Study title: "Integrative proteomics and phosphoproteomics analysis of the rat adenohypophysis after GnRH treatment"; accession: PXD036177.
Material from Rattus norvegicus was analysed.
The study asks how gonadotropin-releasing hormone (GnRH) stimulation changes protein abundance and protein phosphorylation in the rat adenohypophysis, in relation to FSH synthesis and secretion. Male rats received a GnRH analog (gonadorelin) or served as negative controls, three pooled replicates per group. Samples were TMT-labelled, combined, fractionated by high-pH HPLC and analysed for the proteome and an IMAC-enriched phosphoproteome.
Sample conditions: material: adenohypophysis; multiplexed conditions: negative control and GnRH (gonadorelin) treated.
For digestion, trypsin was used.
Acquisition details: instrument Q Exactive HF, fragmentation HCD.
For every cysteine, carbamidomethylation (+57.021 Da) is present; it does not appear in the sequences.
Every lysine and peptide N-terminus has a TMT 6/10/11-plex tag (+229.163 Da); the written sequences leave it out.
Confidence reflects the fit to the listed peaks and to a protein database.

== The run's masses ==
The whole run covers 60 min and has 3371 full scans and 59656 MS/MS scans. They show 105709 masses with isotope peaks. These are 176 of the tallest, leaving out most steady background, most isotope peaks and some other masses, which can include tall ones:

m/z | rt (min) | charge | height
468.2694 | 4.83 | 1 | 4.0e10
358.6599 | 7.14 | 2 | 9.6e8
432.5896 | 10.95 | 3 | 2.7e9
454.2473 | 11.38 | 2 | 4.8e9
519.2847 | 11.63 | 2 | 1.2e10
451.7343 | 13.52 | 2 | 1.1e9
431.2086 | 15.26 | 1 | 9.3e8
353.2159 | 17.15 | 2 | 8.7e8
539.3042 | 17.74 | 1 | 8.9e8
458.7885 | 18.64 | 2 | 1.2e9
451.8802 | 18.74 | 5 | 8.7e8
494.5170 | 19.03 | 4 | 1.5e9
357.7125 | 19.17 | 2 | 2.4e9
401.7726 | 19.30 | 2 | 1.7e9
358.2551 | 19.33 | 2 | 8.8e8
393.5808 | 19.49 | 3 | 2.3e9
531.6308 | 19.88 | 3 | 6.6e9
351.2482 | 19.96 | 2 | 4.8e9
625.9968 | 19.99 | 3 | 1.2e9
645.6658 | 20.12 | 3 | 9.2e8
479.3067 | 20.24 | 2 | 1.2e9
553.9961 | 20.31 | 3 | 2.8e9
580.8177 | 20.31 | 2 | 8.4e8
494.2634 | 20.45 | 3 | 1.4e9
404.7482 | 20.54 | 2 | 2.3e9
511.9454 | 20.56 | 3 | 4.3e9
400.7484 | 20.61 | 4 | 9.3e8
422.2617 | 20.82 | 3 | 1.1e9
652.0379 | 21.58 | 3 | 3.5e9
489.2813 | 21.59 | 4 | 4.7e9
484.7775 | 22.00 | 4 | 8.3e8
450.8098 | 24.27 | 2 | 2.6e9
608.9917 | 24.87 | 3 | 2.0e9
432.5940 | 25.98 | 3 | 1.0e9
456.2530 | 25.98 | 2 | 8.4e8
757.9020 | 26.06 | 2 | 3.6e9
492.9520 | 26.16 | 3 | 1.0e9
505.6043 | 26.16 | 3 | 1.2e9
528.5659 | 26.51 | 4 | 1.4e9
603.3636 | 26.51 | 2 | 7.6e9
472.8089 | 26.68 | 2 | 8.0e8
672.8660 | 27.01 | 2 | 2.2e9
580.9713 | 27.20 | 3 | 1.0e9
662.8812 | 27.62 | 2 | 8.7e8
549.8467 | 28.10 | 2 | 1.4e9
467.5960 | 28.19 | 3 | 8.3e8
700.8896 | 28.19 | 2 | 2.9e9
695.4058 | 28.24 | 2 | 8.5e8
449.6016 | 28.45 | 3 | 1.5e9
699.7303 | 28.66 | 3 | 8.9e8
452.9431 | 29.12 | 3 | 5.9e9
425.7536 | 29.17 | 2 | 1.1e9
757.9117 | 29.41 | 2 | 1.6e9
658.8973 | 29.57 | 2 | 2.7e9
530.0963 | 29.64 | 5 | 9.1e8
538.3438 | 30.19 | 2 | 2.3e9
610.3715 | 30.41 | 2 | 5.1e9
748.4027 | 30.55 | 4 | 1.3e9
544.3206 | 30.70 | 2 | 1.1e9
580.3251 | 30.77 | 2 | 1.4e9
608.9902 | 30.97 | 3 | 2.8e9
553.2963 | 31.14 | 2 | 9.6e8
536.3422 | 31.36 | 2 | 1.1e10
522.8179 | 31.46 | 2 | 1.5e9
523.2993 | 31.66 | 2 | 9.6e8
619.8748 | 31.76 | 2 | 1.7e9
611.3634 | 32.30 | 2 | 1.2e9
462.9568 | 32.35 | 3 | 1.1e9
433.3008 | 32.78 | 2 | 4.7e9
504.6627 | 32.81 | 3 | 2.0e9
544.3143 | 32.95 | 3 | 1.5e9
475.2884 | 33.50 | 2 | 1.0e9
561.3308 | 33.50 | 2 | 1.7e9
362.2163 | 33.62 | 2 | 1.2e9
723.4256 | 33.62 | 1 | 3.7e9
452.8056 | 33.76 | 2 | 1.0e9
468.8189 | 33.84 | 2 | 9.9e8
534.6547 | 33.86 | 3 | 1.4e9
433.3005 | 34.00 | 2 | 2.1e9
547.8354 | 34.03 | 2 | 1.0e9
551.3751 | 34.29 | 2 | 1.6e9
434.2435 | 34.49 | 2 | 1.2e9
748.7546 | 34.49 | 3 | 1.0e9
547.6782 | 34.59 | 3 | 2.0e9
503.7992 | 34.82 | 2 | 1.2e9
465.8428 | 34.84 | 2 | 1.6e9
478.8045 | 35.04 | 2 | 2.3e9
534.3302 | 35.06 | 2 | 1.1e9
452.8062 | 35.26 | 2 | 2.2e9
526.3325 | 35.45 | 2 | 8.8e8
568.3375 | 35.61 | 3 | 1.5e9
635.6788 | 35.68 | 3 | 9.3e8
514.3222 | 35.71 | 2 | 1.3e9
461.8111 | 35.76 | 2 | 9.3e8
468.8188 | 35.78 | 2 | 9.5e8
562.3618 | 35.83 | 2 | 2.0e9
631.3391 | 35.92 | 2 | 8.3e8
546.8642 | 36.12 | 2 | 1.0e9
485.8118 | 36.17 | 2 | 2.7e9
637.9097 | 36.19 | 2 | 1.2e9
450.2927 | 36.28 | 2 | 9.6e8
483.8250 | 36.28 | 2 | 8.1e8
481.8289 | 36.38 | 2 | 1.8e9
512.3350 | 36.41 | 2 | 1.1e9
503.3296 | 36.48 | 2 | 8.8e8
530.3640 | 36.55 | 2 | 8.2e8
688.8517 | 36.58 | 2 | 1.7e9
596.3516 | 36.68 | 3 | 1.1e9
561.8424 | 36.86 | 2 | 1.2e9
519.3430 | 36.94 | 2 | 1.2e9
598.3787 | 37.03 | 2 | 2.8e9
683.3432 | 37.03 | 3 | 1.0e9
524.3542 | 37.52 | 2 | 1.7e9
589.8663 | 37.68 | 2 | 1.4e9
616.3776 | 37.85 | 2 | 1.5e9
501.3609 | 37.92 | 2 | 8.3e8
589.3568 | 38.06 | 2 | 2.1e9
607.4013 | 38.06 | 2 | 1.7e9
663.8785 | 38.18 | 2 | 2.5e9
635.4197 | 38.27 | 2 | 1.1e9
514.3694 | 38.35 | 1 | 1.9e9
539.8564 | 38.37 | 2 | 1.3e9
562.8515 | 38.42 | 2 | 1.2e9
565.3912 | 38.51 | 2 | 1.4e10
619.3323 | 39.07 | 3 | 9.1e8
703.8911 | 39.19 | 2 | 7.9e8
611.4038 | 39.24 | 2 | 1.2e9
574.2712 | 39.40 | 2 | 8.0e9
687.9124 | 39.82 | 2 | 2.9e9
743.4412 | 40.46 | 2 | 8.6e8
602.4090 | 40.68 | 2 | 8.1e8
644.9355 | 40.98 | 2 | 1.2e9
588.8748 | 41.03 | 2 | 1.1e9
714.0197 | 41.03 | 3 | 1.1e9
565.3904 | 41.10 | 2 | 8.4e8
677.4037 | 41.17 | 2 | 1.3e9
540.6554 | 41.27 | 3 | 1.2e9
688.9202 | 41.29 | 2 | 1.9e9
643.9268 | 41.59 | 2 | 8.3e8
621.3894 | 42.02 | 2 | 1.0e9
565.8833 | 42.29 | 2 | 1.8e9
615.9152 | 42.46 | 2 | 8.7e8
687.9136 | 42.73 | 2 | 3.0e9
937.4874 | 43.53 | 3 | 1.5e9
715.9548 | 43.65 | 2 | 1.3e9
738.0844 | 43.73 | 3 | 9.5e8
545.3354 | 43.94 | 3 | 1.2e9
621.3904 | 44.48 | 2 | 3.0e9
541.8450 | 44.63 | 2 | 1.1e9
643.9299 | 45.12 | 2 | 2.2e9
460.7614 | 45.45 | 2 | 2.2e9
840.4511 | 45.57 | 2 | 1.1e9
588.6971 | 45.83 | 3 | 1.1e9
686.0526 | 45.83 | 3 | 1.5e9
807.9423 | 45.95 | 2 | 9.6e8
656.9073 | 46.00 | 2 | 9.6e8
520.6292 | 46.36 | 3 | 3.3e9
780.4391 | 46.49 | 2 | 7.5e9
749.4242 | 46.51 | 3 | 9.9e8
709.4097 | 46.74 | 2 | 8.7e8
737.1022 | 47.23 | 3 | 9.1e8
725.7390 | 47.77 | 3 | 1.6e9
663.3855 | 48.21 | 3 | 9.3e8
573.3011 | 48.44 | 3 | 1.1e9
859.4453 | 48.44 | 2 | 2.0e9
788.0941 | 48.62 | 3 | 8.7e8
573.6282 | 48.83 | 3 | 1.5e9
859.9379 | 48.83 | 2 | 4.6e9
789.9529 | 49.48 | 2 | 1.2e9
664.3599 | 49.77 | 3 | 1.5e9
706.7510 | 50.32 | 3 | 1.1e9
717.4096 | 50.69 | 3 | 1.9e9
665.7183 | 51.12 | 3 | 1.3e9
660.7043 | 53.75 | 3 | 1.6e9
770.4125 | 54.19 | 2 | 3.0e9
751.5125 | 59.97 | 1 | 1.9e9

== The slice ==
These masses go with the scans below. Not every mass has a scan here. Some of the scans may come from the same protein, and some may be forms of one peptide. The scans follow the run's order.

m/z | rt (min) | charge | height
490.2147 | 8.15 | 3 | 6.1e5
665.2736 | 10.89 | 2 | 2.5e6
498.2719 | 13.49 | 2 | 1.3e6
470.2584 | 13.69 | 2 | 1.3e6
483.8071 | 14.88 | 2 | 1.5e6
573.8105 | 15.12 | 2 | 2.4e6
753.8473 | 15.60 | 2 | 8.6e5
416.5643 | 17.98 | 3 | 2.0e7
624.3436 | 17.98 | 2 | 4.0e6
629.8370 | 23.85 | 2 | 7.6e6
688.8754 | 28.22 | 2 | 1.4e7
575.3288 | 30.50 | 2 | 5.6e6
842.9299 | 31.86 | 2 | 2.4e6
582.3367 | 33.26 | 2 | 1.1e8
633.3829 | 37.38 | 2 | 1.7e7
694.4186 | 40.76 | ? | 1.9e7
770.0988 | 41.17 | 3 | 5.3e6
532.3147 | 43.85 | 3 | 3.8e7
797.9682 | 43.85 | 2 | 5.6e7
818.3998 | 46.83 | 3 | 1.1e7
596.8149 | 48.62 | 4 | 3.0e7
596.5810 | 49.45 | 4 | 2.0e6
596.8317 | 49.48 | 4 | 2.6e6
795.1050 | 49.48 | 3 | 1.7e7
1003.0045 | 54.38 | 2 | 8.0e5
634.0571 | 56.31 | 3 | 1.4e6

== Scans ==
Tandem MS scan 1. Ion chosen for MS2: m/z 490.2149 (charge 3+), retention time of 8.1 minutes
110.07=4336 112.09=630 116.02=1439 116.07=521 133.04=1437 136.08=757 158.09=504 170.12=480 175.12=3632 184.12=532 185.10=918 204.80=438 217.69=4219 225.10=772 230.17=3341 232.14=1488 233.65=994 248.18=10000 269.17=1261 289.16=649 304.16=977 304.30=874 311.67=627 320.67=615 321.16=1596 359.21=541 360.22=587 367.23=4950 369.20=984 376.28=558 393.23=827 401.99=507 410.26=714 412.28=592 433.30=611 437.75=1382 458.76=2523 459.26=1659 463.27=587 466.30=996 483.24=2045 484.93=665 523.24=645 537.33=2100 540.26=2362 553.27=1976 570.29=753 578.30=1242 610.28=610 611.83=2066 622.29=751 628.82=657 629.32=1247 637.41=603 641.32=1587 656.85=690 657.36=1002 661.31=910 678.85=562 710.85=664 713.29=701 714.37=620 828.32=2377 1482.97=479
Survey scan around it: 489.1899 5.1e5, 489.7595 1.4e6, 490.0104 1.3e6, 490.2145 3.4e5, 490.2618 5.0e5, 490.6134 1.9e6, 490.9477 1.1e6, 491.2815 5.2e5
Fragment ions: y(1) = 175.12, y(2) = 232.14, y(3) = 369.20, y(3)²⁺ = 185.10, y(4) = 483.24, y(5) = 540.26, y(6) = 641.32, y(6)²⁺ = 321.16, b(1) = 393.23, b(2) = 553.27, b(3) = 713.29, b(4) = 828.32, y(1)-NH3 = 158.09, y(5)-NH3 = 523.24, immonium H = 110.07, immonium R-NH3 = 112.09, immonium C(cam) = 133.04, immonium Y = 136.08, intact tag = 230.17
Rank 1: YCCDTGNHGR
Chance of being right: 0.99
Also possible: none close

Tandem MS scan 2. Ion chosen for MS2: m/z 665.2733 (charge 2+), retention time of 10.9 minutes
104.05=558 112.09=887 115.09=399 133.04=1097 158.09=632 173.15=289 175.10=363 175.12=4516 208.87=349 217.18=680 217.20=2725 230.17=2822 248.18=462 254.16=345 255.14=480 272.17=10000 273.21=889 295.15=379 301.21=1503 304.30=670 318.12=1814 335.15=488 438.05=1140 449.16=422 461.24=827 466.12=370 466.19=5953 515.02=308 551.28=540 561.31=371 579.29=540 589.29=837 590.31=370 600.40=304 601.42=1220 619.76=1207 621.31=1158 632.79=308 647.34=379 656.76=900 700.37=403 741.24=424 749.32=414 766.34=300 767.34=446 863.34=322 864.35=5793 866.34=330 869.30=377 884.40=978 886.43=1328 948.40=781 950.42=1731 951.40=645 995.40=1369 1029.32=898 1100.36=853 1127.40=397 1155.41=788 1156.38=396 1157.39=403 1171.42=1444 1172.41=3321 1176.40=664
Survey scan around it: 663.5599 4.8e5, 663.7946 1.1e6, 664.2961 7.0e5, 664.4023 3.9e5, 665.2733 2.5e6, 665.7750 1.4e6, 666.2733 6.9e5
Fragment ions: y(1) = 175.12, y(2) = 335.15, y(3) = 466.19, y(5) = 741.24, y(6) = 869.30, y(7) = 1029.32, b(1) = 301.21, b(2) = 461.24, b(3) = 589.29, b(4) = 749.32, b(5) = 864.35, b(6) = 995.40, b(7) = 1155.41, y(1)-NH3 = 158.09, y(2)-NH3 = 318.12, y(3)-NH3 = 449.16, a(1) = 273.21, a(3) = 561.31, prec-NH3²⁺ = 656.76, immonium M = 104.05, immonium R-NH3 = 112.09, immonium C(cam) = 133.04, intact tag = 230.17
Rank 1: ACQCDMCR
Chance of being right: 0.99
Also possible: none close

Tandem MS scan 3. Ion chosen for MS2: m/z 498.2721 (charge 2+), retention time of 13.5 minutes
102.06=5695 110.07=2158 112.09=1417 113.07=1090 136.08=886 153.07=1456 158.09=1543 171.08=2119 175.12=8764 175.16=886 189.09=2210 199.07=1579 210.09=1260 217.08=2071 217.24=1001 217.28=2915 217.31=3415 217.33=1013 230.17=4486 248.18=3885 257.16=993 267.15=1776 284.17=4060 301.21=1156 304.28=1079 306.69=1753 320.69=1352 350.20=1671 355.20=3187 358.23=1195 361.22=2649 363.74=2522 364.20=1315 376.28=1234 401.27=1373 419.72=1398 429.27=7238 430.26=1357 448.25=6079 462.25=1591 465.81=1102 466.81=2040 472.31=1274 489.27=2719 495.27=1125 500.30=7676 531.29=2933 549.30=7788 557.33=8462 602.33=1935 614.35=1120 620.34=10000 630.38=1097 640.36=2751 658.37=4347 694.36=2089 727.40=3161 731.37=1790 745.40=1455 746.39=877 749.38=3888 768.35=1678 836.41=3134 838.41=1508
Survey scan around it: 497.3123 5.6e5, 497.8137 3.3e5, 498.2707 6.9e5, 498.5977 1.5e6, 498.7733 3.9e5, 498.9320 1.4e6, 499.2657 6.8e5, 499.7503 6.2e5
Fragment ions: no ion series assigned
Rank 1: no peptide assigned
A peptide near this m/z would explain some peaks: AGAAGTSEATSSVR [z=3] - y(1) = 175.12, b(2) = 358.23, y(3) = 361.22, b(3) = 429.27, y(4) = 448.25, b(4) = 500.30, y(5) = 549.30, b(5) = 557.33, y(6) = 620.34, b(6) = 658.37, b(7) = 745.40, y(7) = 749.38, y(8) = 836.41

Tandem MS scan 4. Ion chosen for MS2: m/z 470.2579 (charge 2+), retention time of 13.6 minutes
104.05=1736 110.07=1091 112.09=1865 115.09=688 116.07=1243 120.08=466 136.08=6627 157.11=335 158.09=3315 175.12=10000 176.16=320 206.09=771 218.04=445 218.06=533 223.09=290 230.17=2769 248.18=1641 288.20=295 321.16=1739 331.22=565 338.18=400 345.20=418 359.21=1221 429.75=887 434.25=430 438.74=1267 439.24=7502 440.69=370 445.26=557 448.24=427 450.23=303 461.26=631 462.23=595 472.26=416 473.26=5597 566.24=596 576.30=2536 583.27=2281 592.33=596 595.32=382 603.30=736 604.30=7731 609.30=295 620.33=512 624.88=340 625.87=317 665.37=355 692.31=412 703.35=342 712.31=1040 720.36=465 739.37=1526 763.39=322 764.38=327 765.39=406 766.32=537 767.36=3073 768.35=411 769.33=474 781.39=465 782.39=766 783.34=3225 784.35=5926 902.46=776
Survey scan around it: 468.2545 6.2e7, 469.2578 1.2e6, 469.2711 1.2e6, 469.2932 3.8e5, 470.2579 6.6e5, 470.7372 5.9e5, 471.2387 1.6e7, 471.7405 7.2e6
Fragment ions: no ion series assigned
Rank 1: unassigned

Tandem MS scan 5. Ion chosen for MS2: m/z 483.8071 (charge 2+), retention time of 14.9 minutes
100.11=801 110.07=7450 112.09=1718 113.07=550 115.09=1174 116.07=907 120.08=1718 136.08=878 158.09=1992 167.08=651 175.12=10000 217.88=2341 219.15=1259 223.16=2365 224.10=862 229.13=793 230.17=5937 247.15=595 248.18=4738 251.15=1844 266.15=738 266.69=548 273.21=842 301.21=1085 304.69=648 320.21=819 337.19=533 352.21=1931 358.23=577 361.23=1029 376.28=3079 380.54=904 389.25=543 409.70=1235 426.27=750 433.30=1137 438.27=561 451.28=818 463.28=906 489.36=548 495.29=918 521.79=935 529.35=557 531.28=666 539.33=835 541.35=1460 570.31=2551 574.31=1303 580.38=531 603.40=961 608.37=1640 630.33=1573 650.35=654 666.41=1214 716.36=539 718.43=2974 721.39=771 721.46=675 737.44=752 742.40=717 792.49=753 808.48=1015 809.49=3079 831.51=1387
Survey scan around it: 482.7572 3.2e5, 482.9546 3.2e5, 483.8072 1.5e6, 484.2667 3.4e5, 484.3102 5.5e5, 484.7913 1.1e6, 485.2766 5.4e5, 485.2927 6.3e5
Fragment ions: y(1) = 175.12, y(5) = 529.35, y(6) = 666.41, b(1) = 301.21, b(2) = 438.27, b(3) = 495.29, b(4) = 608.37, b(4)²⁺ = 304.69, b(5) = 721.46, b(5)²⁺ = 361.23, b(6) = 792.49, y(1)-NH3 = 158.09, y(2)-NH3 = 229.13, a(1) = 273.21, a(4) = 580.38, immonium H = 110.07, immonium R-NH3 = 112.09, intact tag = 230.17
Rank 1: AHGILAR
Chance of being right: 0.99
Also possible: none close

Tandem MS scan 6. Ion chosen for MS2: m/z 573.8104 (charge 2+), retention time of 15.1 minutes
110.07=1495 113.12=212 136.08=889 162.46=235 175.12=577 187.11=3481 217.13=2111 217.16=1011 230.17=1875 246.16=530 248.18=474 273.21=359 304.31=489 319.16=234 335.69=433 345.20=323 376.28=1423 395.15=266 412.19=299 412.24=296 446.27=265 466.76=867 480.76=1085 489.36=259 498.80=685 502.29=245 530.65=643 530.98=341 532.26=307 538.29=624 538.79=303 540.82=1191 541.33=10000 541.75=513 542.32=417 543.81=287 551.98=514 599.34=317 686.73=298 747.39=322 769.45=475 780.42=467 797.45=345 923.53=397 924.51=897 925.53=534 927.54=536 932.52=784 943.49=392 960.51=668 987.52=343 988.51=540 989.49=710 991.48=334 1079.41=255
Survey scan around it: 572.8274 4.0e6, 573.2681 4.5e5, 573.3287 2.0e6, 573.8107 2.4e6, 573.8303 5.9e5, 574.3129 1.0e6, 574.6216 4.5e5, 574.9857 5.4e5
Fragment ions: no ion series assigned
Rank 1: no confident match

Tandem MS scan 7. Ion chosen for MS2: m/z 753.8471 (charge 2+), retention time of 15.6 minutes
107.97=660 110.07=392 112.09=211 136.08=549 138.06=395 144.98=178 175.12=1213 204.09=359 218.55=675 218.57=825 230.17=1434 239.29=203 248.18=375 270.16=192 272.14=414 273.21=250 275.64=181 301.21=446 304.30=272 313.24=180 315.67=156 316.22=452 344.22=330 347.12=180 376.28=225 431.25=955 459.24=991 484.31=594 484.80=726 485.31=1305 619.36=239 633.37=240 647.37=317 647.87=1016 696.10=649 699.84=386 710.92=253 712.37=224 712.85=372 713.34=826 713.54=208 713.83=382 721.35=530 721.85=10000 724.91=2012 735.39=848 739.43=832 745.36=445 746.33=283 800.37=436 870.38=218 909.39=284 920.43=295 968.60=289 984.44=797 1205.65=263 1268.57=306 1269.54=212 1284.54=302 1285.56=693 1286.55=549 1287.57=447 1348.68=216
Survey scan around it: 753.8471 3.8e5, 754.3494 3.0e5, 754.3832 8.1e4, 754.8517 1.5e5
Fragment ions: y(1) = 175.12, y(6) = 800.37, b(1) = 344.22, b(2) = 459.24, b(5) = 870.38, b(6) = 984.44, y(2)-NH3 = 272.14, b(6)-CH4SO = 920.43, b(9)-CH4SO = 1268.57, a(1) = 316.22, a(2) = 431.25, prec-CH4SO²⁺ = 721.85, immonium R-NH3 = 112.09, immonium Y = 136.08, intact tag = 230.17
Rank 1: NDM[Oxidation]TYNYANR
Chance of being right: 0.99
Also possible: none close

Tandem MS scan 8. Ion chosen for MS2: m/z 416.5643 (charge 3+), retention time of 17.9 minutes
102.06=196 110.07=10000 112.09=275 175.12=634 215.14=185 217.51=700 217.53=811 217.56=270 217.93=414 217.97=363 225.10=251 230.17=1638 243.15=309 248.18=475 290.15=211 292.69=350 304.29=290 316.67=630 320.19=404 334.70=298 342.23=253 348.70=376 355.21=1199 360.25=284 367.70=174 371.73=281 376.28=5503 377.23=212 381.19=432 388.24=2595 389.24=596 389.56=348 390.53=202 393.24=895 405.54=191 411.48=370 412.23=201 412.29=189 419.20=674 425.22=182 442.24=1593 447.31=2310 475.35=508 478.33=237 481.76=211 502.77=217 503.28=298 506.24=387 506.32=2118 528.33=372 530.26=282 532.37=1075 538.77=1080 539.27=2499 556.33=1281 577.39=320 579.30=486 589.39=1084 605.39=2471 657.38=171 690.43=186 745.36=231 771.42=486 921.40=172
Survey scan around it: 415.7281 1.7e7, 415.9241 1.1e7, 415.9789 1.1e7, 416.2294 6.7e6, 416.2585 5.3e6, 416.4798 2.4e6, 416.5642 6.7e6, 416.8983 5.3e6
Fragment ions: y(1) = 175.12, y(3) = 419.20, y(4) = 506.24, b(1) = 393.24, b(2) = 506.32, b(3) = 605.39, b(4)²⁺ = 371.73, y(3)-CH4SO = 355.21, y(4)-CH4SO = 442.24, y(5)-CH4SO = 579.30, a(2) = 478.33, a(3) = 577.39, immonium H = 110.07, immonium R-NH3 = 112.09, intact tag = 230.17
Rank 1: YLVHSPM[Oxidation]R
Chance of being right: 0.98
Also possible: none close
Probable second peptide in the scan: SAPATGGVK [z=3] - y(1) = 376.28, b(2) = 388.24, y(2) = 475.35, y(3) = 532.37, b(4) = 556.33, y(4) = 589.39, b(5) = 657.38, y(5) = 690.43, b(7) = 771.42

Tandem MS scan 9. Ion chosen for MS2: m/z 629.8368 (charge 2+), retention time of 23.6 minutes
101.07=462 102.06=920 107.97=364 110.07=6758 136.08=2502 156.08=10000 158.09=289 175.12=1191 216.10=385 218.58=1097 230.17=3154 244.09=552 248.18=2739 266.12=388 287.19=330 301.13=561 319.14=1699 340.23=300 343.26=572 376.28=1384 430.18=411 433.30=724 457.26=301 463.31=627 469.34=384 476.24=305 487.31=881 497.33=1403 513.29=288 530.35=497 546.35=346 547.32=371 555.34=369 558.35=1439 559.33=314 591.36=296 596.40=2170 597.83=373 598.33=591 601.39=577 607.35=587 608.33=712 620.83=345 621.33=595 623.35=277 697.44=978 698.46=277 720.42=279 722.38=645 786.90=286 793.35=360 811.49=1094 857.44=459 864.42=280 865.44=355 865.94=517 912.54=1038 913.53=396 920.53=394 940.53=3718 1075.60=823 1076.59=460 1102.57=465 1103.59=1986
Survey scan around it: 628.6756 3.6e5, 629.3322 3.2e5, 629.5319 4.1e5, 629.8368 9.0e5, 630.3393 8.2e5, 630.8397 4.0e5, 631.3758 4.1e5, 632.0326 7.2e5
Fragment ions: y(1) = 156.08, y(2) = 319.14, b(1) = 287.19, b(3) = 497.33, b(4) = 596.40, b(5) = 697.44, b(6) = 811.49, b(7) = 940.53, b(8) = 1103.59, y(2)-H2O = 301.13, y(3)-H2O = 430.18, a(3) = 469.34, a(7) = 912.54, a(8) = 1075.60, prec-H2O²⁺ = 620.83, prec-NH3²⁺ = 621.33, int TN = 216.10, int NE = 244.09, immonium E = 102.06, immonium H = 110.07, immonium Y = 136.08, intact tag = 230.17
Rank 1: GPIVTNEYH
Chance of being right: 0.99
Also possible: none close

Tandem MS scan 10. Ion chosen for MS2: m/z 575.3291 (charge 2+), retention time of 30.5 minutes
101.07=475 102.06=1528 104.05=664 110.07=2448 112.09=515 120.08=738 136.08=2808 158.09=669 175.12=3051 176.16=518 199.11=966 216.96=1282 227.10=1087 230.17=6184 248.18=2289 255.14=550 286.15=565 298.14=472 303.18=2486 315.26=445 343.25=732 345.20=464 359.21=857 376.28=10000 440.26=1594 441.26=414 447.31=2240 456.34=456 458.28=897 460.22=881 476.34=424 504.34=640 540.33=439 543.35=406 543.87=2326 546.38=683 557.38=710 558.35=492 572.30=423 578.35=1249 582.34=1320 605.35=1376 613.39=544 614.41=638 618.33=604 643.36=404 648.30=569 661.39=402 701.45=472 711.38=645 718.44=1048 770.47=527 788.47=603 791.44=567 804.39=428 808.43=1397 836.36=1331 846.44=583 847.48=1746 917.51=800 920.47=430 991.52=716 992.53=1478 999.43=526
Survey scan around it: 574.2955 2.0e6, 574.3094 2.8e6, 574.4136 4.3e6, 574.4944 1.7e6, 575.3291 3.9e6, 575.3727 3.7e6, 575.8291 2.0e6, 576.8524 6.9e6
Fragment ions: y(1) = 175.12, y(2) = 303.18, y(6) = 791.44, b(1) = 359.21, b(2) = 458.28, b(3) = 605.35, b(4) = 718.44, b(5) = 847.48, y(1)-NH3 = 158.09, y(2)-NH3 = 286.15, immonium Q = 101.07, immonium E = 102.06, immonium R-NH3 = 112.09, immonium F = 120.08, intact tag = 230.17
Rank 1: EVFLEQR
Chance of being right: 0.99
Also possible: none close
Probable second peptide in the scan: ILTGSSEPEAAPAPR [z=3] - y(4) = 440.26, b(2) = 456.34, y(6) = 582.34, b(4) = 614.41, y(7) = 711.38, b(6) = 788.47, y(8) = 808.43, b(7) = 917.51

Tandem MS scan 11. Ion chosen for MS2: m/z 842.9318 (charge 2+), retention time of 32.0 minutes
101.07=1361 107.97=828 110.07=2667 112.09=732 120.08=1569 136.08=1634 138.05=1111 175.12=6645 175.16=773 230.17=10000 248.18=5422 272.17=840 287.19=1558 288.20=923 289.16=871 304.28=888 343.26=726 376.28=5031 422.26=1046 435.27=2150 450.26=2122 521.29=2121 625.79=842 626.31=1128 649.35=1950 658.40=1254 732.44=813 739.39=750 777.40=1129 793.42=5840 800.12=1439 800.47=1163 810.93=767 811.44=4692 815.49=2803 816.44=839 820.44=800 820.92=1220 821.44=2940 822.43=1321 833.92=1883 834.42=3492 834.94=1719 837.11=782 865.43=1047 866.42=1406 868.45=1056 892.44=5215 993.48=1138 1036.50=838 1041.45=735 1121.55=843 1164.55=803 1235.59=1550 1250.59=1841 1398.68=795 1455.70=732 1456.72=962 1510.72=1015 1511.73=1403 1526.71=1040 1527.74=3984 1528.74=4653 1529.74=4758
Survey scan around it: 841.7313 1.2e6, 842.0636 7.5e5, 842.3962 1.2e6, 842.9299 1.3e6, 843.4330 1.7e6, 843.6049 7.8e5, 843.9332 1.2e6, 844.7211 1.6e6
Fragment ions: y(1) = 175.12, y(2) = 288.20, y(3) = 435.27, y(6) = 793.42, y(8) = 1036.50, y(9) = 1164.55, y(10) = 1235.59, y(11) = 1398.68, b(1) = 287.19, b(2) = 450.26, b(3) = 521.29, b(4) = 649.35, b(5) = 777.40, b(6) = 892.44, b(7) = 993.48, b(8) = 1121.55, b(9) = 1250.59, b(11) = 1510.72, a(2) = 422.26, prec-H2O²⁺ = 833.92, prec-NH3²⁺ = 834.42, immonium Q = 101.07, immonium R-NH3 = 112.09, immonium F = 120.08, immonium Y = 136.08, intact tag = 230.17, b(11) iso1 = 1511.73
Rank 1: GYAQQDTQEFLR
Chance of being right: 0.99
Also possible: none close

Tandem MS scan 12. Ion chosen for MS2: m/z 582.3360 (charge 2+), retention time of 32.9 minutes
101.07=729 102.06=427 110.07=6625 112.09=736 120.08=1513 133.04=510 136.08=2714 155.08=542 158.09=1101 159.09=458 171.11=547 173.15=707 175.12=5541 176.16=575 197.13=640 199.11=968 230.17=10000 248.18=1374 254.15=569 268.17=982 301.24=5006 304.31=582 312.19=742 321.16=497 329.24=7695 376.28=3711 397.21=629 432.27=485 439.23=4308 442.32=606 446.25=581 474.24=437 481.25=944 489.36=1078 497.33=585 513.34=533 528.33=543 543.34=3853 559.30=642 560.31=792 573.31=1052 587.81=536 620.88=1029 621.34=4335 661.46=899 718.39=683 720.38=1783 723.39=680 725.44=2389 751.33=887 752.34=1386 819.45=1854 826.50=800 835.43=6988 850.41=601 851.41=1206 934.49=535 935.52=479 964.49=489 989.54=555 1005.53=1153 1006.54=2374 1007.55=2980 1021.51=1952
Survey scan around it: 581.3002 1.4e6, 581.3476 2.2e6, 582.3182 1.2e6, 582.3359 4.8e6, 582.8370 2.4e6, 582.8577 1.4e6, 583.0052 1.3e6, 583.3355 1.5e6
Fragment ions: y(1) = 175.12, y(3) = 439.23, y(7) = 835.43, b(1) = 329.24, b(3) = 497.33, b(5) = 725.44, b(6) = 826.50, y(1)-NH3 = 158.09, y(2)-NH3 = 321.16, y(6)-H2O = 720.38, a(1) = 301.24, int PALD = 397.21, immonium R-NH3 = 112.09, immonium Y = 136.08, intact tag = 230.17
Rank 1: VPALDTYR
Chance of being right: 0.95
Also possible: none close

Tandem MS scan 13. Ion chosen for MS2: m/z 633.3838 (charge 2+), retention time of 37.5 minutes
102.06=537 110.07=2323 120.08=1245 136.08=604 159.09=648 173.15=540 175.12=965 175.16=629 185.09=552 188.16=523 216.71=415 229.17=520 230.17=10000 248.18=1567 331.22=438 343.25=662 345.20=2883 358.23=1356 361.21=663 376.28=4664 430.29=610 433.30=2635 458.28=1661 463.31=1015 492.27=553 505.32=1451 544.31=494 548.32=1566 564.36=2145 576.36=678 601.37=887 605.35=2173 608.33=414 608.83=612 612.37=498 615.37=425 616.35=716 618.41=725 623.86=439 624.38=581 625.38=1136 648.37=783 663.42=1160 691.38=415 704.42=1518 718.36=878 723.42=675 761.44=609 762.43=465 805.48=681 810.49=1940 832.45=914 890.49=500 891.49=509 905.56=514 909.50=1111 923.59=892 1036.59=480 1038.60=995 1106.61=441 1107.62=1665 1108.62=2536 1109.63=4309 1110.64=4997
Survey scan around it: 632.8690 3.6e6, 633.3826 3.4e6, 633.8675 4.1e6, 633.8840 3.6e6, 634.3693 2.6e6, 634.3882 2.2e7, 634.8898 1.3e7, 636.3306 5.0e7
Fragment ions: y(1) = 376.28, y(2) = 505.32, y(3) = 618.41, y(6) = 905.56, b(1) = 361.21, b(4) = 648.37, b(5) = 761.44, b(6) = 890.49, y(3)-NH3 = 601.37, prec-H2O²⁺ = 624.38, immonium E = 102.06, intact tag = 230.17, b(6) iso1 = 891.49
Rank 1: MSSLIEK
Chance of being right: 0.45
Also possible: MSSILEK, probability 0.45
Mass alone cannot separate the I and L versions.

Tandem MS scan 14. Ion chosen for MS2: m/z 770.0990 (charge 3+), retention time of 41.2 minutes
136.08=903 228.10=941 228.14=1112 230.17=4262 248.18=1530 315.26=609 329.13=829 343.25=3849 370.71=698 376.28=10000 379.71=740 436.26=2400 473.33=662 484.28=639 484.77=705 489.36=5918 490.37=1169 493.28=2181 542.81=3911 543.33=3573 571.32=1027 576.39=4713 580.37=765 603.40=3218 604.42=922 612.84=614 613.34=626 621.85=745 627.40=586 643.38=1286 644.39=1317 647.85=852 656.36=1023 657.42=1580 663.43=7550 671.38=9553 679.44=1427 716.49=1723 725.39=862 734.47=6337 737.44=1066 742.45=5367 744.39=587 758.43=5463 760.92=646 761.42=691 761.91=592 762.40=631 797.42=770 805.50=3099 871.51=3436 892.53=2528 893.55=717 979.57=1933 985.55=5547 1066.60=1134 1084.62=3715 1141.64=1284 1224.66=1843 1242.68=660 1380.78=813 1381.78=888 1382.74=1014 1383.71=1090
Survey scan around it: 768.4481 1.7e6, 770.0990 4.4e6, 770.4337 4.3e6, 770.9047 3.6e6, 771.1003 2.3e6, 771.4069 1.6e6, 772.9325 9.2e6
Fragment ions: y(1) = 376.28, y(2) = 489.36, y(3) = 576.39, y(4) = 663.43, y(5) = 734.47, y(6) = 805.50, y(7) = 892.53, y(8) = 979.57, y(9) = 1066.60, y(11) = 1224.66, y(11)²⁺ = 612.84, b(3) = 543.33, b(4) = 644.39, b(5) = 758.43, b(6) = 871.51, b(7) = 985.55, b(8) = 1084.62, b(9) = 1141.64, b(10) = 1242.68, int NL = 228.14, intact tag = 230.17
Rank 1: ELATNLNVGTSSSAASSLK
Chance of being right: 0.90
Also possible: LEATNLNVGTSSSAASSLK, probability 0.05
The order of two neighbouring residues is in doubt.

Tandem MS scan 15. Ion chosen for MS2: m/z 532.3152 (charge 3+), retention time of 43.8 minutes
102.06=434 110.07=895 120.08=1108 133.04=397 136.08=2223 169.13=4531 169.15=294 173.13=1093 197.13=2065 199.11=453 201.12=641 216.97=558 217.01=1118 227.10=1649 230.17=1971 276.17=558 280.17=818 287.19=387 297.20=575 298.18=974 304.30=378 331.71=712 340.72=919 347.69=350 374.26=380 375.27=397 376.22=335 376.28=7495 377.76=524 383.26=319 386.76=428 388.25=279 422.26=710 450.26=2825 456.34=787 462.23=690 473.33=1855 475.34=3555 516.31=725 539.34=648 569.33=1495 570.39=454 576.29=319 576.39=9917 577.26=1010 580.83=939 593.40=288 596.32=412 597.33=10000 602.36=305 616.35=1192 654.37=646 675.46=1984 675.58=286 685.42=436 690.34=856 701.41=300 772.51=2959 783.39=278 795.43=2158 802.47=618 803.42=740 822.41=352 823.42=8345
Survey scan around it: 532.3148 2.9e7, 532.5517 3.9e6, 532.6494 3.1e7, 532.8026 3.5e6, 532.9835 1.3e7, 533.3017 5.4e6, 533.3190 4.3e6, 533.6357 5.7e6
Fragment ions: y(1) = 376.28, y(2) = 475.34, y(3) = 576.39, y(4) = 675.46, y(5) = 772.51, y(5)²⁺ = 386.76, b(1) = 287.19, b(2) = 450.26, b(3) = 597.33, b(5) = 823.42, y(5)-H2O²⁺ = 377.76, a(2) = 422.26, a(3) = 569.33, a(5) = 795.43, int PV-CO = 169.13, int VT-CO = 173.13, int PV = 197.13, int PE-CO = 199.11, int VT = 201.12, int PE = 227.10, int PVT-H2O = 280.17, int PVT = 298.18, immonium E = 102.06, immonium F = 120.08, immonium Y = 136.08, intact tag = 230.17
Rank 1: GYFPEPVTVK
Chance of being right: 0.99
Also possible: none close

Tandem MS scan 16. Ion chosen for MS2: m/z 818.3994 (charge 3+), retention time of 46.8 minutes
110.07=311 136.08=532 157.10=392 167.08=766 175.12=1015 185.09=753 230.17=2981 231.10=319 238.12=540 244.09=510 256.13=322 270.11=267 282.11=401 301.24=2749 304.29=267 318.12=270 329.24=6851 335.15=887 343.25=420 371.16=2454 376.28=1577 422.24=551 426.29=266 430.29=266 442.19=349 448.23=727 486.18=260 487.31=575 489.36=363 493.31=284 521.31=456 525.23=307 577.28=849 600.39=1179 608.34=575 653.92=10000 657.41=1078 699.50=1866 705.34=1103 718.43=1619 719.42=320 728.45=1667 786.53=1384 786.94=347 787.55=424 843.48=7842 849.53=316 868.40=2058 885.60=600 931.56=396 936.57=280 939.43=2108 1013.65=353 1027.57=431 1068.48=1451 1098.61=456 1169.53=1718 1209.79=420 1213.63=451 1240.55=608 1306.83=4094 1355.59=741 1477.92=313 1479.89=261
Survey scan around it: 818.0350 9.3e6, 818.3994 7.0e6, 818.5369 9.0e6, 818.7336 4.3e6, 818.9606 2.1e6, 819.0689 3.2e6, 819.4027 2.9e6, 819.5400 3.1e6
Fragment ions: y(1) = 175.12, y(2) = 335.15, y(3) = 448.23, y(4) = 577.28, y(5) = 705.34, y(6) = 868.40, y(7) = 939.43, y(8) = 1068.48, y(9) = 1169.53, y(10) = 1240.55, y(11) = 1355.59, b(1) = 343.25, b(2) = 430.29, b(3) = 487.31, b(4) = 600.39, b(5) = 657.41, b(6) = 728.45, b(7) = 843.48, b(9) = 1027.57, b(10) = 1098.61, b(11) = 1213.63, y(2)-NH3 = 318.12, int PSA-H2O = 238.12, int GAD = 244.09, int PSA = 256.13, int ADPS = 371.16, int PSADA = 442.19, immonium Y = 136.08, intact tag = 230.17
Rank 1: LSGLGADPSADATEAYQELCR
Chance of being right: 0.99
Also possible: none close
Probable second peptide in the scan: VPPVQVSPLIK [z=2] - y(1) = 376.28, b(2) = 426.29, y(2) = 489.36, y(4) = 699.50, y(5) = 786.53, y(6) = 885.60, b(7) = 936.57, y(7) = 1013.65, y(10) = 1306.83

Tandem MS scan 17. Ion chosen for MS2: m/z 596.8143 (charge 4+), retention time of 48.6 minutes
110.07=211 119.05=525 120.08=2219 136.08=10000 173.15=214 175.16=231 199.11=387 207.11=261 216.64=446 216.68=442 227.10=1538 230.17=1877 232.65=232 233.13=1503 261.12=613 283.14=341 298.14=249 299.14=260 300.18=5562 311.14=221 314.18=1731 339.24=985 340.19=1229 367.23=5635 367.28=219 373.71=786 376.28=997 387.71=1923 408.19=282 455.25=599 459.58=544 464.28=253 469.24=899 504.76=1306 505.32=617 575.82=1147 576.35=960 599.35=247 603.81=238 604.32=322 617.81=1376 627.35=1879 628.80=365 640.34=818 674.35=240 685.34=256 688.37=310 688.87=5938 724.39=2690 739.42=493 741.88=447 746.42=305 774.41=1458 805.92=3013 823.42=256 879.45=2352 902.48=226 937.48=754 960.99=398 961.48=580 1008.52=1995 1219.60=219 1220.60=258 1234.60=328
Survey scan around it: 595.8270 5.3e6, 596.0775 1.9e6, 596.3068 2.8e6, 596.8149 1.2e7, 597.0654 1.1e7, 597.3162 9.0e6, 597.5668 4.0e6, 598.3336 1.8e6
Fragment ions: no ion series assigned
Rank 1: no confident match

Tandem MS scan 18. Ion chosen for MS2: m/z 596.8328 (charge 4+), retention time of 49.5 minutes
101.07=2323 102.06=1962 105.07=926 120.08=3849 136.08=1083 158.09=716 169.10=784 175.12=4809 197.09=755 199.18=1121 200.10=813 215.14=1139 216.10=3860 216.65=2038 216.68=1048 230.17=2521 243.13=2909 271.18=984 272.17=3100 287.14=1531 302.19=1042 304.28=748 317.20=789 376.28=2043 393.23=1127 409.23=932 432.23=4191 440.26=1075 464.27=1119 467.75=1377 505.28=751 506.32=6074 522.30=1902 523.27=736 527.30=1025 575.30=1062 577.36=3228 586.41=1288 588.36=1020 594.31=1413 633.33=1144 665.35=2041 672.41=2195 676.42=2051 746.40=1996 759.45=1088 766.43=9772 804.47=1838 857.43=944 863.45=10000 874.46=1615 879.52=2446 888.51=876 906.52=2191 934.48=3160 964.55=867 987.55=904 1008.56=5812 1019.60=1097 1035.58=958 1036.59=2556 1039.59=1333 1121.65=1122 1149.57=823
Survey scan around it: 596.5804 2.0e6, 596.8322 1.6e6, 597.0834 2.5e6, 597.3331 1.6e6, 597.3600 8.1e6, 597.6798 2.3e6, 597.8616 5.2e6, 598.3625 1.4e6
Fragment ions: y(1) = 175.12, y(2) = 272.17, y(3) = 409.23, y(5) = 594.31, y(6) = 665.35, y(8) = 863.45, y(8)²⁺ = 432.23, y(9) = 934.48, y(9)²⁺ = 467.75, y(11) = 1149.57, y(11)²⁺ = 575.30, b(1) = 393.23, b(2) = 506.32, b(4) = 766.43, b(5) = 879.52, b(6) = 1008.56, b(7) = 1121.65, y(1)-NH3 = 158.09, y(10)-NH3²⁺ = 523.27, int AP = 169.10, int QA = 200.10, int LE-CO = 215.14, int SQ = 216.10, int LE = 243.13, int SQA = 287.14, immonium Q = 101.07, immonium E = 102.06, immonium Y = 136.08, intact tag = 230.17
Rank 1: YLPYLELLSQAPTANAHPR selected as M+1
Chance of being right: 0.99
Also possible: none close

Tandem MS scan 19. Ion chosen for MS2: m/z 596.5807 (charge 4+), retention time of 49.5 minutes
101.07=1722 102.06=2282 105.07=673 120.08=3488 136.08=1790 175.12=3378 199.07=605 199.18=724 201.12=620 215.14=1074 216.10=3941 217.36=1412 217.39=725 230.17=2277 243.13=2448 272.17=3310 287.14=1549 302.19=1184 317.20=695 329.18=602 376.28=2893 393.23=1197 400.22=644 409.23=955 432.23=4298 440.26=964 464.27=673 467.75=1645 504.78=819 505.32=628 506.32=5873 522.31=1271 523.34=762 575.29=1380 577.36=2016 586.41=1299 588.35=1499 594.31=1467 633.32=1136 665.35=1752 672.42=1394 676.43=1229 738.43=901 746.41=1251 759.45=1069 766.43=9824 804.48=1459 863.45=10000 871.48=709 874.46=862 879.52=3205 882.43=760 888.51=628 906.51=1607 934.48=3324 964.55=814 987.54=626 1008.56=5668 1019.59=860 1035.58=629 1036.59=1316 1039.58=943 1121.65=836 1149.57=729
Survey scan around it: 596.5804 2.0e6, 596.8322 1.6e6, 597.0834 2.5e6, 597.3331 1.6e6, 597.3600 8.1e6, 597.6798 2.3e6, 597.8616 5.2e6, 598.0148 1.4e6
Fragment ions: y(1) = 175.12, y(2) = 272.17, y(3) = 409.23, y(5) = 594.31, y(6) = 665.35, y(8) = 863.45, y(8)²⁺ = 432.23, y(9) = 934.48, y(9)²⁺ = 467.75, y(11) = 1149.57, y(11)²⁺ = 575.29, b(1) = 393.23, b(2) = 506.32, b(4) = 766.43, b(5) = 879.52, b(6) = 1008.56, b(7) = 1121.65, int LS = 201.12, int LE-CO = 215.14, int SQ = 216.10, int LE = 243.13, int SQA = 287.14, int LSQ = 329.18, int LSQA = 400.22, immonium Q = 101.07, immonium E = 102.06, immonium Y = 136.08, intact tag = 230.17
Rank 1: YLPYLELLSQAPTANAHPR
Chance of being right: 0.99
Also possible: none close

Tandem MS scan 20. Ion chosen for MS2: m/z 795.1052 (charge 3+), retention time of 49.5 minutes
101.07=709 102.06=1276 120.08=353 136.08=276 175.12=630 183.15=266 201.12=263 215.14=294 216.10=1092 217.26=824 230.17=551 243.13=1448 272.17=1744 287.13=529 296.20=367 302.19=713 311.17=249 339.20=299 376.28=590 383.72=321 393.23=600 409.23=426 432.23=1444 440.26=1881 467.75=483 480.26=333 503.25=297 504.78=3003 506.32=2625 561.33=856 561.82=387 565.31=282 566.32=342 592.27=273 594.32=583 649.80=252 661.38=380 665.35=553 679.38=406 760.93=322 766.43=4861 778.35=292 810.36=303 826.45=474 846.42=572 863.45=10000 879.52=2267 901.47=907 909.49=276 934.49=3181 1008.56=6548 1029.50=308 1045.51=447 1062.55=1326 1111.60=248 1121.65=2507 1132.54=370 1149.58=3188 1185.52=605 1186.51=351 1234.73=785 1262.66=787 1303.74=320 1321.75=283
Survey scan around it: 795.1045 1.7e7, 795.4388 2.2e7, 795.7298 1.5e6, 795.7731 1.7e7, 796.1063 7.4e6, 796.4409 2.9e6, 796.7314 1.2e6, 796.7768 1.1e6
The same neutral mass as scan 19, at another charge and at about the same time. Shared peaks include that scan's y(3), y(5), y(6), y(8), y(8)²⁺, y(9), y(9)²⁺ and y(11).
Fragment ions: y(1) = 175.12, y(2) = 272.17, y(3) = 409.23, y(4) = 480.26, y(5) = 594.32, y(6) = 665.35, y(8) = 863.45, y(8)²⁺ = 432.23, y(9) = 934.49, y(9)²⁺ = 467.75, y(10) = 1062.55, y(11) = 1149.58, y(12) = 1262.66, b(1) = 393.23, b(2) = 506.32, b(4) = 766.43, b(5) = 879.52, b(6) = 1008.56, b(7) = 1121.65, b(8) = 1234.73, b(9) = 1321.75, y(8)-NH3 = 846.42, y(10)-NH3 = 1045.51, y(11)-NH3 = 1132.54, int LS = 201.12, int LE-CO = 215.14, int SQ = 216.10, int LE = 243.13, int SQA = 287.13, int PYLE = 503.25, immonium Q = 101.07, immonium E = 102.06, immonium Y = 136.08, intact tag = 230.17
Rank 1: YLPYLELLSQAPTANAHPR
Chance of being right: 0.99
Also possible: none close

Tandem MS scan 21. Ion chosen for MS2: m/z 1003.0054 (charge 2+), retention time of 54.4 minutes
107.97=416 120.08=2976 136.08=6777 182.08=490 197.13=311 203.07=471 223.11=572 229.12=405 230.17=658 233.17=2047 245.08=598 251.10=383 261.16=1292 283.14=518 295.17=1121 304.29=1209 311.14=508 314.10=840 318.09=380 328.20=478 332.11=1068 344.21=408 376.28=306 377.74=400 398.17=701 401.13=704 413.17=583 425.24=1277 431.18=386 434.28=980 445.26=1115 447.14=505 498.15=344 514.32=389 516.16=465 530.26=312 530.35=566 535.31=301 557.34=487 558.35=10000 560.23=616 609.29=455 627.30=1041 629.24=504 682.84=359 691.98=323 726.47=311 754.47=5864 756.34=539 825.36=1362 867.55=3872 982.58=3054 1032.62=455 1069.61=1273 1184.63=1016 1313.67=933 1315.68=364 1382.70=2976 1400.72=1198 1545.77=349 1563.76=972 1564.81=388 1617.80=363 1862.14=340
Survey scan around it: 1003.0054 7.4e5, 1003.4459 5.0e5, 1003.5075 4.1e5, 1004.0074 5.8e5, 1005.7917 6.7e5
Fragment ions: y(1) = 182.08, y(2) = 295.17, b(1) = 344.21, b(2) = 445.26, b(3) = 558.35, b(5) = 754.47, b(6) = 867.55, b(7) = 982.58, b(8) = 1069.61, b(9) = 1184.63, b(10) = 1313.67, b(11) = 1400.72, b(11)-H2O = 1382.70, b(12)-H2O = 1545.77, a(3) = 530.35, a(5) = 726.47, int PV = 197.13, int DS = 203.07, int SY-CO = 223.11, int LD = 229.12, int FL-CO = 233.17, int DE = 245.08, int SY = 251.10, int FL = 261.16, int YF-CO = 283.14, int YF = 311.14, int SDE-H2O = 314.10, int DSD = 318.09, int SDE = 332.11, int SYF = 398.17, int PVLD = 425.24, int LDSD = 431.18, int DSDE = 447.14, int PVLDSD = 627.30, immonium F = 120.08, immonium Y = 136.08, intact tag = 230.17
Rank 1: NTLPVLDSDESYFLY
Chance of being right: 0.99
Also possible: none close

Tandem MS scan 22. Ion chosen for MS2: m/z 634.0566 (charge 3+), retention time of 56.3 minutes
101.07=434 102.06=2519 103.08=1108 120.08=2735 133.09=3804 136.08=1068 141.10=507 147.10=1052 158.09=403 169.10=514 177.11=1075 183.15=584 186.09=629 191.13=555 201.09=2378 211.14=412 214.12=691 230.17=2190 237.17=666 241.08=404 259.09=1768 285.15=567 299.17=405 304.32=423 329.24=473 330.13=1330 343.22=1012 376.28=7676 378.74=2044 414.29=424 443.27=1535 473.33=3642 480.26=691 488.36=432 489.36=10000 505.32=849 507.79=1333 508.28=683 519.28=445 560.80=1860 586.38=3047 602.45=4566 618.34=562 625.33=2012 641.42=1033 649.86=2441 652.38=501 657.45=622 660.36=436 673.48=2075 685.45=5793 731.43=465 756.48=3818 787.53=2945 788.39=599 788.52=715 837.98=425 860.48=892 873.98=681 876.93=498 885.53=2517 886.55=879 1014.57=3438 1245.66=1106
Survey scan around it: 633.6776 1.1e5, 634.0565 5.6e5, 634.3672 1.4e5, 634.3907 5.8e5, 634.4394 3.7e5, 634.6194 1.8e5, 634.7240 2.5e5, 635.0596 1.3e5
Fragment ions: y(1) = 376.28, y(2) = 489.36, y(3) = 602.45, y(4) = 673.48, y(5) = 787.53, b(2) = 414.29, b(4) = 586.38, b(5) = 685.45, b(6) = 756.48, b(7) = 885.53, b(8) = 1014.57, int NA-CO = 158.09, int NA = 186.09, int AE = 201.09, int VN = 214.12, int EE-H2O = 241.08, int EE = 259.09, int VNA = 285.15, int NAI = 299.17, int AEE = 330.13, immonium E = 102.06, intact tag = 230.17
Rank 1: ALTAVAEEVNAILK
Chance of being right: 0.99
Also possible: none close

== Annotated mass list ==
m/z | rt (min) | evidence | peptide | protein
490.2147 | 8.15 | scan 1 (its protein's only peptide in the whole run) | YCCDTGNHGR | Aopep (rests on one peptide)
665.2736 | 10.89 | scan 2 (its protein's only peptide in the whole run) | ACQCDMCR | Gpha2 (rests on one peptide)
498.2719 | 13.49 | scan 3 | unknown | -
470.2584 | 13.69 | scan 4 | unknown | -
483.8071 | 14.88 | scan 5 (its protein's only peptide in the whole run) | AHGILAR | Atf1 (rests on one peptide)
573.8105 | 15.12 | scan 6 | unknown | -
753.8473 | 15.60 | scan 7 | NDM[Oxidation]TYNYANR | Arid1a
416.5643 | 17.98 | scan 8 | YLVHSPM[Oxidation]R | Ptprn2
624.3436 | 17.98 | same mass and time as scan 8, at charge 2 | YLVHSPM[Oxidation]R | Ptprn2
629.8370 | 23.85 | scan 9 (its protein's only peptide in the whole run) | GPIVTNEYH | RCG36716, isoform CRA_c (A6JS36) (rests on one peptide)
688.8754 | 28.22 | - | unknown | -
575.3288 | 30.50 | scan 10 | EVFLEQR | Usp20
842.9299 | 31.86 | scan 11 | GYAQQDTQEFLR | Usp20
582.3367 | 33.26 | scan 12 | VPALDTYR | Ptprn2
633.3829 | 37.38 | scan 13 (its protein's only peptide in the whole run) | MSSLIEK (I or L uncertain) | Cmklr1 (rests on one peptide)
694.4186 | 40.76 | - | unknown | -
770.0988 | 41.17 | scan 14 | ELATNLNVGTSSSAASSLK | Arid1a
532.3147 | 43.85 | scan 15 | GYFPEPVTVK | Ig gamma-2C chain C region (P20762)
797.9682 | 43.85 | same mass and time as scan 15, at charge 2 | GYFPEPVTVK | Ig gamma-2C chain C region (P20762)
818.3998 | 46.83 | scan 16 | LSGLGADPSADATEAYQELCR | Ptprn2
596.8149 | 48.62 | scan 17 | unknown | -
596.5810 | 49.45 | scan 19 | YLPYLELLSQAPTANAHPR | Ptprn2
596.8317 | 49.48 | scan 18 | YLPYLELLSQAPTANAHPR selected as M+1 | Ptprn2
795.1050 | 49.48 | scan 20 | YLPYLELLSQAPTANAHPR | Ptprn2
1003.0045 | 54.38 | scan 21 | NTLPVLDSDESYFLY | Ig gamma-2C chain C region (P20762)
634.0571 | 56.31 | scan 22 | ALTAVAEEVNAILK | Ptprn2 (or a close relative)

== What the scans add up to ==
- Scans 7 and 14: 2 peptides of AT-rich interaction domain 1A (Arid1a, D4A3E3). These scans cover residues 1072-1090 and 1510-1519 of its 2291 residues.
- Scans 8, 12, 16, 18, 19, 20 and 22: 5 peptides of Receptor-type tyrosine-protein phosphatase N2 (Ptprn2, Q63475). These scans cover residues 63-70, 153-171, 260-267, 640-660 and 987-1000 of its 1004 residues. 1 of the peptides could also come from a close relative.
- Scans 10 and 11: 2 peptides of Ubiquitin carboxyl-terminal hydrolase (Usp20, A6JU13). These scans cover residues 89-95 and 226-237 of its 915 residues.
- Scans 15 and 21: 2 peptides of Ig gamma-2C chain C region (P20762). These scans cover residues 31-40 and 275-289 of its 329 residues.